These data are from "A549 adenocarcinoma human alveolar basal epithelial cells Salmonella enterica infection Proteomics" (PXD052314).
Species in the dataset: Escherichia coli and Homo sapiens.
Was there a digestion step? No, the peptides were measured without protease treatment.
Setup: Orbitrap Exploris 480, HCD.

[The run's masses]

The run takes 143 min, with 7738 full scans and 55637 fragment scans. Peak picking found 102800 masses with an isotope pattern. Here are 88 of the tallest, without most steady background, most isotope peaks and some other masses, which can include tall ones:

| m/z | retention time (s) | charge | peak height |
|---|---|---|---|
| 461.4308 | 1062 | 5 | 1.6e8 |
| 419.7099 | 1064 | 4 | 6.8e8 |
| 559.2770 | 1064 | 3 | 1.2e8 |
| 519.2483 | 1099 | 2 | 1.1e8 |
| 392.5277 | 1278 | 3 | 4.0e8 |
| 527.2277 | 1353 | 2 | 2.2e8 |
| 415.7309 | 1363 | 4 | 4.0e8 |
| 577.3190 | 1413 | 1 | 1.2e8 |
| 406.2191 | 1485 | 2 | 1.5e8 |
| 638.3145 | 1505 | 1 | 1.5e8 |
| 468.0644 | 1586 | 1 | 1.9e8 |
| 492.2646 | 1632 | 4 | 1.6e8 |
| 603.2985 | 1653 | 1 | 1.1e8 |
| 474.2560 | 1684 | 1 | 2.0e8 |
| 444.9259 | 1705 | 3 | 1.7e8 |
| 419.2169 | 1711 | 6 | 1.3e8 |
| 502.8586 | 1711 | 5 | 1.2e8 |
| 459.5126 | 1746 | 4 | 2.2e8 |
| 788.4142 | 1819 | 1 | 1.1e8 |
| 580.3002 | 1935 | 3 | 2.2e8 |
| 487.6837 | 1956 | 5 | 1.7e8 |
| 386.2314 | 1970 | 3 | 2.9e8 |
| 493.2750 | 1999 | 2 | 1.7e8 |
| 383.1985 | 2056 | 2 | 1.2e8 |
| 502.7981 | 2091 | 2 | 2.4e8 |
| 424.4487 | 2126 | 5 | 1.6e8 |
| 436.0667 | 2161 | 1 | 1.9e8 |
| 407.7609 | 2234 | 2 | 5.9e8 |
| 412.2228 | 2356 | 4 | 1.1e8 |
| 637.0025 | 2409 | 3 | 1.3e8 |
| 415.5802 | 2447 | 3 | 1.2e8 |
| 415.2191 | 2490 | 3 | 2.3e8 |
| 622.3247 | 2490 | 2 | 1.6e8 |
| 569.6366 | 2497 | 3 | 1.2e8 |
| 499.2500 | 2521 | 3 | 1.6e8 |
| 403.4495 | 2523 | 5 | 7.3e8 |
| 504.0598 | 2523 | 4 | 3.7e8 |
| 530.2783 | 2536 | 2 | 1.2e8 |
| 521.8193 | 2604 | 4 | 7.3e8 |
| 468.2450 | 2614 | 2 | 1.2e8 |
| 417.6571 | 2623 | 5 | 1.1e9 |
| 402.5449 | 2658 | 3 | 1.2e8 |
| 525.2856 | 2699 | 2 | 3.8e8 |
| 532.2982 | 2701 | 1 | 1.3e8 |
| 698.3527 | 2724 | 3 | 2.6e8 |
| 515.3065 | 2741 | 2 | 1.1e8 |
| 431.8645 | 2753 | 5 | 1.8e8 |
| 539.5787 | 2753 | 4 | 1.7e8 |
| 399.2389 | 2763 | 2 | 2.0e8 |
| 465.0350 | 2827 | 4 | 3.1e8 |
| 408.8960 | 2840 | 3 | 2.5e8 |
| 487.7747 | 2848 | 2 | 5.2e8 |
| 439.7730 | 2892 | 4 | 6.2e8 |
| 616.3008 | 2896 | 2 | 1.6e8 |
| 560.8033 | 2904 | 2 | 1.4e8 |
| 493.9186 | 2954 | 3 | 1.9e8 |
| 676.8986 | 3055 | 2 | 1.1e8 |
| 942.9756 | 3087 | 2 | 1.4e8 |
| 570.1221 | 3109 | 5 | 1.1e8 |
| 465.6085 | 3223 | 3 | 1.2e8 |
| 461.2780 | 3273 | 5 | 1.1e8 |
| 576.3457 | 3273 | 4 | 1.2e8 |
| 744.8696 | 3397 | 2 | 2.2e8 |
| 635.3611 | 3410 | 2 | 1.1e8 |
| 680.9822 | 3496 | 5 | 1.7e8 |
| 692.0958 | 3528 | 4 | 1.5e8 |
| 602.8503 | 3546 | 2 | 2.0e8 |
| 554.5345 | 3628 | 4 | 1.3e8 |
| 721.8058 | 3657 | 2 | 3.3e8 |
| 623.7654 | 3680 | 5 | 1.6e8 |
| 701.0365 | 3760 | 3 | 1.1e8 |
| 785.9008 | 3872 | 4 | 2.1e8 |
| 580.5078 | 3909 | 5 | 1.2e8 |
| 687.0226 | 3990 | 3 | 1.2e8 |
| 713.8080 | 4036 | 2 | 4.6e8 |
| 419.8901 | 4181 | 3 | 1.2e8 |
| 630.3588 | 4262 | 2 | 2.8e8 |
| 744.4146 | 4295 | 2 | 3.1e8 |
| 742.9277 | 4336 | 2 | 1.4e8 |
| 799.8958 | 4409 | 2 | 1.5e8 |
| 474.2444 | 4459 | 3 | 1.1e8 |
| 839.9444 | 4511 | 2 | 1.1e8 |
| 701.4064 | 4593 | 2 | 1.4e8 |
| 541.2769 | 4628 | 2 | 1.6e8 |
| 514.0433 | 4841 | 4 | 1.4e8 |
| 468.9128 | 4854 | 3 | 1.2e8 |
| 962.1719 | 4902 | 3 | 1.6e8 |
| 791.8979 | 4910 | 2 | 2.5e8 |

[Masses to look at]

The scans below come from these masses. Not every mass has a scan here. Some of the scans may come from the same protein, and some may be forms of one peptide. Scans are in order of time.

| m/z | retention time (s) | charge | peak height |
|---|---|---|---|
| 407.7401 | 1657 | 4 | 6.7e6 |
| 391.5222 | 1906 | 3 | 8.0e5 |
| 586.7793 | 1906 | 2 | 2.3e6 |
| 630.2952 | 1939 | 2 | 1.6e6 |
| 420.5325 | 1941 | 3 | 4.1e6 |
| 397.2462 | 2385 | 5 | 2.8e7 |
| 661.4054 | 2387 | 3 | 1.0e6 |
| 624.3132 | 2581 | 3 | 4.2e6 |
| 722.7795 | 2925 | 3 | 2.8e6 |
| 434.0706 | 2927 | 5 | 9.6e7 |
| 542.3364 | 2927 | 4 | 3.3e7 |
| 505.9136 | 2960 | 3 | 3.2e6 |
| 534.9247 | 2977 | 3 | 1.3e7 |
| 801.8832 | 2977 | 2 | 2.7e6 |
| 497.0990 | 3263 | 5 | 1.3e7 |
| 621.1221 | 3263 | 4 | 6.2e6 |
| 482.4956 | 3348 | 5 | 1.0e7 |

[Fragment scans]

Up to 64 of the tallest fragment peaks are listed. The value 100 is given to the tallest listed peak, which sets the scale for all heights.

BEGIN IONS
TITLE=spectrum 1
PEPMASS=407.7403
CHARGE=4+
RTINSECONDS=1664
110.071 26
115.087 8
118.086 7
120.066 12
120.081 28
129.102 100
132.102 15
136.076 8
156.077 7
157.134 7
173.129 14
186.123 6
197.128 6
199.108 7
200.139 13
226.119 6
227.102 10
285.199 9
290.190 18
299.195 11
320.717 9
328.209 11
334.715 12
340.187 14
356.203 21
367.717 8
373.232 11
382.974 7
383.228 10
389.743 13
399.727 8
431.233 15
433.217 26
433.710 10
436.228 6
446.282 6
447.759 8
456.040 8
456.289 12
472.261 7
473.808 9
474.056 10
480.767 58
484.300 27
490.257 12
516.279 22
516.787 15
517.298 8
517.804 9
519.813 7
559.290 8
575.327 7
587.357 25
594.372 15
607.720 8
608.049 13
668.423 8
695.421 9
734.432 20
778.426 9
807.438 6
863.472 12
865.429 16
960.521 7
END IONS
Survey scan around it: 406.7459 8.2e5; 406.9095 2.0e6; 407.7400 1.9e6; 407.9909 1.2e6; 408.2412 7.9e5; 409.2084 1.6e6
Best candidate: GRAAKLAPEFAKRNV
Est. probability: 0.99
Peak annotations:
480.767: y8++
120.081: imm(F)
484.300: b5+
587.357: y5+
516.279: y9++
356.203: b4+
734.432: y6+
290.190: b6-H2O++
334.715: b7++
863.472: y7+
328.209: a4+
299.195: b6++
367.717: y6++
668.423: b7+
447.759: b9++
472.261: y8-NH3++
960.521: y8+
118.086: y1+

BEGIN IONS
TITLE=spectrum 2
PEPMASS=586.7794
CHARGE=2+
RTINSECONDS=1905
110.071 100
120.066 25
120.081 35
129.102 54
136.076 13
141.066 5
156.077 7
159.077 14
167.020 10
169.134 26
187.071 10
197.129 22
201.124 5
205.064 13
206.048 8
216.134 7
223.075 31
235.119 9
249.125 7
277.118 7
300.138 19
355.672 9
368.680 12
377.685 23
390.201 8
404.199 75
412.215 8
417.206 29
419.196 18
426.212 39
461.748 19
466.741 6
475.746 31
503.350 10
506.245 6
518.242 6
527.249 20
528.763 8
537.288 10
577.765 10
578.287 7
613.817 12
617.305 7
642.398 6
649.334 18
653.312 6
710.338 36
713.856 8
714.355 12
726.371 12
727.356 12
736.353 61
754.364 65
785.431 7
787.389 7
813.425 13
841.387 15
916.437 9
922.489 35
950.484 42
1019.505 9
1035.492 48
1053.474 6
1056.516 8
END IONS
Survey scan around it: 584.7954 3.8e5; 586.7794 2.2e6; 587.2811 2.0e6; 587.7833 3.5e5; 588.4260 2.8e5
Best candidate: HPRDFTPVCT
Est. probability: 0.99
Peak annotations:
110.071: imm(H)
754.364: b6+
736.353: b6-H2O+
1035.492: y9+
950.484: b8+
426.212: b7++
120.081: imm(F)
922.489: a8+
475.746: b8++
223.075: y2+
417.206: b7-H2O++
169.134: internal PV-CO
120.066: y1+
377.685: b6++
197.129: internal PV
527.249: b9++
300.138: internal PVC
419.196: y4+
205.064: y2-H2O+
726.371: a6+
714.355: internal PRDFTP
368.680: b6-H2O++
235.119: b2+
249.125: internal FT
617.305: internal PRDFT
653.312: b5+
466.741: b8-H2O++
506.245: b4+

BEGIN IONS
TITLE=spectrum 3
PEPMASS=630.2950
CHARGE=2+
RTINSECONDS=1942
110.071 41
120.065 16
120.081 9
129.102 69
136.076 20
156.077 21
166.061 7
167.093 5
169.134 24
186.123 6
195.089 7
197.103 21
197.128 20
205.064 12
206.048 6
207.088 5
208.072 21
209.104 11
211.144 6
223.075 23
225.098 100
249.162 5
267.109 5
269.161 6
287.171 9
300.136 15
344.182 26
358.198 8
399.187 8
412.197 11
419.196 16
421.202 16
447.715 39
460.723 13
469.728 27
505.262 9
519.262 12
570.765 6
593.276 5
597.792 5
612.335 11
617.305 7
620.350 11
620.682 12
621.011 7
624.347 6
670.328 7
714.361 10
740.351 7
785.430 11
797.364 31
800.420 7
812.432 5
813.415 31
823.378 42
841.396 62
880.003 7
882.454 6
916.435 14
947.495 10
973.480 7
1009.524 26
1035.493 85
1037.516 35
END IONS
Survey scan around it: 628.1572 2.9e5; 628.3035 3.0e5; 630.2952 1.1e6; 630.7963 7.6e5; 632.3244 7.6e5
Compared with scan 2, the neutral mass is about 87.03 Da heavier. The peaks in common include scan 2's y1+, y2+, y4+ and y9+. Moved by the same mass, divided by the ion's charge: scan 2's b4+ to 593.276 (b5+ here), b5+ to 740.351 (b6+ here), b6+ to 841.396 (b7+ here), b6++ to 421.202 (b7++ here), b7++ to 469.728 (b8++ here).
Best candidate: SHPRDFTPVCT
Est. probability: 0.99
Peak annotations:
225.098: b2+
1035.493: y9+
841.396: b7+
823.378: b7-H2O+
110.071: imm(H)
1037.516: b9+
469.728: b8++
1009.524: a9+
169.134: internal PV-CO
223.075: y2+
197.103: a2+
197.128: internal PV
421.202: b7++
120.065: y1+
419.196: y4+
300.136: internal PVC
460.723: b8-H2O++
205.064: y2-H2O+
519.262: b9++
412.197: b7-H2O++
714.361: internal PRDFTP
120.081: imm(F)
617.305: internal PRDFT
740.351: b6+
570.765: b10++
207.088: b2-H2O+
593.276: b5+

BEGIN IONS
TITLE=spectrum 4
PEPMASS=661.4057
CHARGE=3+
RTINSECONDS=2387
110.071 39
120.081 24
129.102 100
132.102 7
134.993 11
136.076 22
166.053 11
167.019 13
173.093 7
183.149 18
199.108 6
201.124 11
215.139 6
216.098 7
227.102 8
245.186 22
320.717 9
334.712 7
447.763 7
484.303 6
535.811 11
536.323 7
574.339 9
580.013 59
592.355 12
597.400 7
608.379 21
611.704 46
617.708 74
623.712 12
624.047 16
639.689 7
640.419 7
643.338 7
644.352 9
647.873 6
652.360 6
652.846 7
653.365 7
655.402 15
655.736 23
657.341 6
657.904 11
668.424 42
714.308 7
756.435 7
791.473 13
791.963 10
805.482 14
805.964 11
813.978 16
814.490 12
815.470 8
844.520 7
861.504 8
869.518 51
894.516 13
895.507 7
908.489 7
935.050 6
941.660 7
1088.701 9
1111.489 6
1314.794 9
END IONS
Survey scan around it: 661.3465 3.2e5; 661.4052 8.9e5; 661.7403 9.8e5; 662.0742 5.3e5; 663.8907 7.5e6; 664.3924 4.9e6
Compared with scan 1, the neutral mass is about 354.26 Da heavier. Recurring here: scan 1's b5+, b7+, b7++ and b9++. Moved by the same mass, divided by the ion's charge: scan 1's y6+ to 1088.701 (y9+ here), y8+ to 1314.794 (y11+ here), y8++ to 657.904 (y11++ here).
Best candidate: GRAAKLAPEFAKRNVKLI
Est. probability: 0.90
Peak annotations:
869.518: b16++
668.424: b7+
120.081: imm(F)
655.736: p-NH3+++
245.186: y2+
655.402: p-H2O+++
805.482: b15++
894.516: b9+
657.904: y11++
1088.701: y9+
1314.794: y11+
132.102: y1+
447.763: b9++
334.712: b7++
484.303: b5+

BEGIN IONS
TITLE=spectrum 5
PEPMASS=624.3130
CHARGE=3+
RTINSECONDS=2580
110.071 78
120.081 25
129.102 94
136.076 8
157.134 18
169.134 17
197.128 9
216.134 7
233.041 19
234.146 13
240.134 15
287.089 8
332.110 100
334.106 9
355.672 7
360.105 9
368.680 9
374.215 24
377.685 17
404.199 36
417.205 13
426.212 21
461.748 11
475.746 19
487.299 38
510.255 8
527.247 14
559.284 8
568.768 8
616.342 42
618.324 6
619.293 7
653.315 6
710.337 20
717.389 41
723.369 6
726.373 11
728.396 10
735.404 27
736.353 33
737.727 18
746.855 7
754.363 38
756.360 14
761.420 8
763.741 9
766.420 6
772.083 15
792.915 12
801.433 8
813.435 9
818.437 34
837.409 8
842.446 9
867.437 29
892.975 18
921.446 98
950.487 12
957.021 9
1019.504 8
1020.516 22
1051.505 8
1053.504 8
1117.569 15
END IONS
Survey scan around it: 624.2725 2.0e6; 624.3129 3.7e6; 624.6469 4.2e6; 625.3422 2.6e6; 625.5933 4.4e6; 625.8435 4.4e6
Relative to scan 2, the neutral mass is about 698.37 Da heavier. The peaks in common include scan 2's b5+, b6+, b6++, b7++, b8+, b8++ and b9++. Moved by the same mass: scan 2's y1+ to 818.437 (y8+ here), y2+ to 921.446 (y9+ here), y4+ to 1117.569 (y11+ here).
Best candidate: HPRDFTPVCTTELGRAA
Est. probability: 0.99
Peak annotations:
921.446: y9+
110.071: imm(H)
616.342: y6+
717.389: y7+
487.299: y5+
754.363: b6+
818.437: y8+
736.353: b6-H2O+
867.437: y16++
120.081: imm(F)
374.215: y4+
1020.516: y10+
426.212: b7++
475.746: b8++
169.134: internal PV-CO
377.685: b6++
1117.569: y11+
527.247: b9++
417.205: b7-H2O++
950.487: b8+
726.373: a6+
368.680: b6-H2O++
197.128: internal PV
559.284: y11++
568.768: b10-H2O++
619.293: b11-H2O++
653.315: b5+

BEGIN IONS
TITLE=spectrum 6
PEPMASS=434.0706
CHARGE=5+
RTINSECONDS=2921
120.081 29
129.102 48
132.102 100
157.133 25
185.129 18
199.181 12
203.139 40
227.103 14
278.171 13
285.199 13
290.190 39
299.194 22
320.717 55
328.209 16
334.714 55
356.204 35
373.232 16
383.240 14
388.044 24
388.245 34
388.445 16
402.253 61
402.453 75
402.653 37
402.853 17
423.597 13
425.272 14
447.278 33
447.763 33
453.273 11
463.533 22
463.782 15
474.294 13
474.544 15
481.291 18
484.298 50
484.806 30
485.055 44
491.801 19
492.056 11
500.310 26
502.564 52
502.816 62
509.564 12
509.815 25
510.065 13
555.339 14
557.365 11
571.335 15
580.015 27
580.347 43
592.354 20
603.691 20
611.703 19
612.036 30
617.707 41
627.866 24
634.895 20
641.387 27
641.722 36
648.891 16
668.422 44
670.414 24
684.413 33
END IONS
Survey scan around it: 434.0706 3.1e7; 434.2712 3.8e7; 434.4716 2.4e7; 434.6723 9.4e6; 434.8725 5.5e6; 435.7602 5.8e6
Against scan 4, the neutral mass is about 184.12 Da heavier. The peaks in common include that scan's b5+, b7+, b7++, b9++ and y1+.
Best candidate: GRAAKLAPEFAKRNVKLIAL
Est. probability: 0.99
Peak annotations:
132.102: y1+
334.714: b7++
484.298: b5+
668.422: b7+
580.347: b16+++ isotope
617.707: b17+++
203.139: y2+
290.190: b6-H2O++
356.204: b4+
447.763: b9++
120.081: imm(F)
580.015: b16+++
500.310: y13+++
299.194: b6++
185.129: y2-H2O+
328.209: a4+
383.240: b8++

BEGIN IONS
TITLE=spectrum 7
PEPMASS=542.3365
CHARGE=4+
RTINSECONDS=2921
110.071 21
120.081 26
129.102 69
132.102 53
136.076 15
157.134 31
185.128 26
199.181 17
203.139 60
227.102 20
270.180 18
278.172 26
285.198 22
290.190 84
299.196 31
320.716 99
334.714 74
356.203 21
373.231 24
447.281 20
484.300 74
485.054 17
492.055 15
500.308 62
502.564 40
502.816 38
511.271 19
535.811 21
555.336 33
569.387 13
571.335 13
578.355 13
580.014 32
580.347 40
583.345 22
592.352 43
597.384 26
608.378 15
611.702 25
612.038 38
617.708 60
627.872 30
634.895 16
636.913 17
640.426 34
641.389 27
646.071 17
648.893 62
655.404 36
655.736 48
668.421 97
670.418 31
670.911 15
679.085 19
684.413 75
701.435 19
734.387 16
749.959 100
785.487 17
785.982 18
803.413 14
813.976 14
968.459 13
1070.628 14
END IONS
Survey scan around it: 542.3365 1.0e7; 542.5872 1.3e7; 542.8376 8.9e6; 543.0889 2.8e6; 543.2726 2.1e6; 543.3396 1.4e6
The same neutral mass as scan 6, in a different charge state and at about the same time. Shared peaks include that scan's b6++, b7+, b7++, b16+++, b17+++, y1+, y2+ and y13+++.
Best candidate: GRAAKLAPEFAKRNVKLIAL
Est. probability: 0.99
Peak annotations:
749.959: y13++
668.421: b7+
290.190: b6-H2O++
484.300: b5+
334.714: b7++
500.308: y13+++
203.139: y2+
617.708: b17+++
132.102: y1+
655.736: b18+++ isotope
580.347: b16+++ isotope
655.404: b18+++
640.426: a7+
580.014: b16+++
299.196: b6++
120.081: imm(F)
597.384: b6+
185.128: y2-H2O+
356.203: b4+
227.102: internal PE
679.085: b19+++
701.435: y12++
636.913: y11++
569.387: a6+

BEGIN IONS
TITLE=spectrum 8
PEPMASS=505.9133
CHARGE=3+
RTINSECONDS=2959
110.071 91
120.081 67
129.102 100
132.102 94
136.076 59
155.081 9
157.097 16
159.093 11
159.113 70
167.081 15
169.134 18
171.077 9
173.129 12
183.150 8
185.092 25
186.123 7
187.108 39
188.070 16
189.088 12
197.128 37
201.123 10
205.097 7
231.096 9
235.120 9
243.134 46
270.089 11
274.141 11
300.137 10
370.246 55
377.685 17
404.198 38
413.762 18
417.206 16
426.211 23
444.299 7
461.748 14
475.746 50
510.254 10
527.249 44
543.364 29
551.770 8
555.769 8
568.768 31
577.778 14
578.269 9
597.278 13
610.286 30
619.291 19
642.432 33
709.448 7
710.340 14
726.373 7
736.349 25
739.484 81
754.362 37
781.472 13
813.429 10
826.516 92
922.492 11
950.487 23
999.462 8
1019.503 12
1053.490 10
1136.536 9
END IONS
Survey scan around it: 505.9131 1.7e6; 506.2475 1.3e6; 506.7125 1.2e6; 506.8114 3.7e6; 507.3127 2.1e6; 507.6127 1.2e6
Compared with scan 2, the neutral mass is about 343.17 Da heavier. Shared peaks include that scan's b2+, b6+, b6++, b7++, b8+, b8++ and b9++.
Best candidate: HPRDFTPVCTTEL
Est. probability: 0.98
Peak annotations:
132.102: y1+
110.071: imm(H)
120.081: imm(F)
475.746: b8++
243.134: y2-H2O+
527.249: b9++
187.108: b3-H2O++
754.362: b6+
568.768: b10-H2O++
736.349: b6-H2O+
950.487: b8+
426.211: b7++
619.291: b11-H2O++
377.685: b6++
417.206: b7-H2O++
577.778: b10++
922.492: a8+
1053.490: b9+
300.137: internal PVC
235.120: b2+
1136.536: b10-H2O+
726.373: a6+
Likely co-fragmented peptide: SVSPVVRVAV, charge 2, m/z 506.81; its peaks: b3+ 274.141, y5+ 543.364, y6+ 642.432, y7+ 739.484, y8+ 826.516

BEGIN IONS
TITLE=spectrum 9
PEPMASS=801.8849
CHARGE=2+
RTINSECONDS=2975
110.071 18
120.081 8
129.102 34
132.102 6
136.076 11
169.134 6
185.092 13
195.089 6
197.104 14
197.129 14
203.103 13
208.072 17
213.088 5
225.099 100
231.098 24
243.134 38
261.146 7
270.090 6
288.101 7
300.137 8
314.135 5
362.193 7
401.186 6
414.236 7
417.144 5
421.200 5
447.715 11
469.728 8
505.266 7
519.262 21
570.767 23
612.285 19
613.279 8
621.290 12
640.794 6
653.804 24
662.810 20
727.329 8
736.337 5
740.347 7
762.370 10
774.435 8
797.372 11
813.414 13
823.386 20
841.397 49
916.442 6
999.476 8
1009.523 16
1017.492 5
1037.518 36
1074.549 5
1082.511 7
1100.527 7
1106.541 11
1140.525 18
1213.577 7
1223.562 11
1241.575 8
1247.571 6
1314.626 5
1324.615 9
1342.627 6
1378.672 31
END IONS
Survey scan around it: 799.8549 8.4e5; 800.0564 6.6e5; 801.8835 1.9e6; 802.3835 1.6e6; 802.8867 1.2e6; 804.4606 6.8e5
Compared with scan 8, the neutral mass is about 87.04 Da heavier. Recurring here: that scan's y1+. Shifted by that mass, divided by the ion's charge: that scan's b6+ to 841.397 (b7+ here), b6++ to 421.200 (b7++ here), b7++ to 469.728 (b8++ here), b8+ to 1037.518 (b9+ here), b8++ to 519.262 (b9++ here).
Best candidate: SHPRDFTPVCTTEL
Est. probability: 0.99
Peak annotations:
225.099: b2+
841.397: b7+
243.134: y2-H2O+
1037.518: b9+
1378.672: y12+
231.098: internal TE
570.767: b10++
519.262: b9++
662.810: b12-H2O++
823.386: b7-H2O+
612.285: b11-H2O++
110.071: imm(H)
1140.525: b10+
1009.523: a9+
197.104: a2+
197.129: internal PV
185.092: internal TT-H2O
203.103: internal TT
621.290: b11++
1223.562: b11-H2O+
762.370: y7+
1324.615: b12-H2O+
469.728: b8++
727.329: b13-H2O++
300.137: internal PVC
120.081: imm(F)
1241.575: b11+
740.347: b6+
261.146: y2+
1213.577: a11+
362.193: y3+
401.186: internal TPVC
169.134: internal PV-CO
132.102: y1+
1342.627: b12+
213.088: internal TE-H2O
736.337: b13++
421.200: b7++
1314.626: a12+

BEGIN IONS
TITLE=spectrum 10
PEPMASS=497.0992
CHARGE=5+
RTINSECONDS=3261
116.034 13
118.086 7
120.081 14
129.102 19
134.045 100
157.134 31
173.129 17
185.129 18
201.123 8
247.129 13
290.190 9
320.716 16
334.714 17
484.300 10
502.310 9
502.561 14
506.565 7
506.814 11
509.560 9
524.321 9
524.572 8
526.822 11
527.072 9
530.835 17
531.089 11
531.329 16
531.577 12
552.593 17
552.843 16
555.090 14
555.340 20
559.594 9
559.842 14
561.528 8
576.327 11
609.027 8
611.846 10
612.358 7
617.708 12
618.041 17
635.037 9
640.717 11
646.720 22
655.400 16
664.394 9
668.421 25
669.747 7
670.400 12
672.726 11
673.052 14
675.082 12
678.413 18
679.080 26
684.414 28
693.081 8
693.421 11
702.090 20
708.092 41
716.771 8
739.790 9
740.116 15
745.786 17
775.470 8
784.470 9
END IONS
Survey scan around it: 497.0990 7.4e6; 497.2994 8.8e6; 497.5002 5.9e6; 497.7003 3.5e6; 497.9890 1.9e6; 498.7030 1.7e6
Against scan 7, this peptide measures about 315.14 Da heavier. The peaks in common include scan 7's b5+, b7+, b7++, b17+++, b18+++ and b19+++.
Best candidate: GRAAKLAPEFAKRNVKLIALSID
Est. probability: 0.90
Peak annotations:
134.045: y1+
679.080: b19+++
668.421: b7+
745.786: b21+++
334.714: b7++
618.041: b17+++ isotope
655.400: b18+++
120.081: imm(F)
116.034: y1-H2O+
247.129: y2+
617.708: b17+++
484.300: b5+
290.190: b6-H2O++
716.771: b20+++

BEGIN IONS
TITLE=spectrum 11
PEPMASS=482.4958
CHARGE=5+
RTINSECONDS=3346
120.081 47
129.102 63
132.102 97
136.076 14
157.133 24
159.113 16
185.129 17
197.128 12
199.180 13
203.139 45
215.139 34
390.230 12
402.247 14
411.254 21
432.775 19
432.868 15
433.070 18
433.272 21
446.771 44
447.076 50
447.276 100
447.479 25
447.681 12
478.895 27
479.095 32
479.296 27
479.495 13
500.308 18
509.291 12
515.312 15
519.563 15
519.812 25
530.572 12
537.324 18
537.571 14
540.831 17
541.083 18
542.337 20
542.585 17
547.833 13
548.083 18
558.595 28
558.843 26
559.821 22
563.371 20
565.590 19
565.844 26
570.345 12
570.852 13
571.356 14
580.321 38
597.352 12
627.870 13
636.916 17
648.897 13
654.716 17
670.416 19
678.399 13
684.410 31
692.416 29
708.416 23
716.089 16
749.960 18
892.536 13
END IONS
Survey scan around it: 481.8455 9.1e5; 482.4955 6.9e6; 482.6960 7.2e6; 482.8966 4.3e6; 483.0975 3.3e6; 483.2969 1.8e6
Against scan 7, the neutral mass is about 242.13 Da heavier. The peaks in common include scan 7's y1+, y2+, y11++, y13++ and y13+++.
Best candidate: ELGRAAKLAPEFAKRNVKLIAL
Est. probability: 0.60
Runners-up: another sequence or form (confidence 0.40)
Peak annotations:
132.102: y1+
120.081: imm(F)
203.139: y2+
446.771: b9-H2O++
580.321: b6-H2O+
215.139: a2+
479.095: p-NH3^5
479.296: p-NH3^5 isotope
478.895: p-H2O^5
708.416: b7-H2O+
559.821: b11-H2O++
411.254: b8-H2O++
563.371: y10++
500.308: y13+++
749.960: y13++
185.129: y2-H2O+
636.916: y11++
892.536: b9-H2O+
479.495: p-NH3^5 2nd isotope

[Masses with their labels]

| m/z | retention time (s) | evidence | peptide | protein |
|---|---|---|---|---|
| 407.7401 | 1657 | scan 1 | GRAAKLAPEFAKRNV | PRDX6 |
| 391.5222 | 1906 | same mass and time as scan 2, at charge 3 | HPRDFTPVCT | PRDX6 |
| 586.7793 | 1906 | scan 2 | HPRDFTPVCT | PRDX6 |
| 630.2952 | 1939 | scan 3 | SHPRDFTPVCT | PRDX6 |
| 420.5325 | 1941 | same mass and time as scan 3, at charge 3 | SHPRDFTPVCT | PRDX6 |
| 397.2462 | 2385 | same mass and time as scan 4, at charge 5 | GRAAKLAPEFAKRNVKLI | PRDX6 |
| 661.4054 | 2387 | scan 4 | GRAAKLAPEFAKRNVKLI | PRDX6 |
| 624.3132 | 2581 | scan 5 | HPRDFTPVCTTELGRAA | PRDX6 |
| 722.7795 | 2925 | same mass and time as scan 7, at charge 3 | GRAAKLAPEFAKRNVKLIAL | PRDX6 |
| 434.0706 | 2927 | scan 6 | GRAAKLAPEFAKRNVKLIAL | PRDX6 |
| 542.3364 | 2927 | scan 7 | GRAAKLAPEFAKRNVKLIAL | PRDX6 |
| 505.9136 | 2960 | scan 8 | HPRDFTPVCTTEL | PRDX6 |
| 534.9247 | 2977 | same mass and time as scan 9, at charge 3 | SHPRDFTPVCTTEL | PRDX6 |
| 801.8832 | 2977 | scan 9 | SHPRDFTPVCTTEL | PRDX6 |
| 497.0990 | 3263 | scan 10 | GRAAKLAPEFAKRNVKLIALSID | PRDX6 |
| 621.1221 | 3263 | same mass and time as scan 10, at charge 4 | GRAAKLAPEFAKRNVKLIALSID | PRDX6 |
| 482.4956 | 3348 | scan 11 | ELGRAAKLAPEFAKRNVKLIAL (uncertain) | PRDX6, if the peptide is right |

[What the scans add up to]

- Scans 1, 2, 3, 4, 5, 6, 7, 8, 9 and 10: 9 peptides of Peroxiredoxin-6 (PRDX6, P30041). These scans cover residues 38-74 of its 224 residues. Scan 11 may belong here too.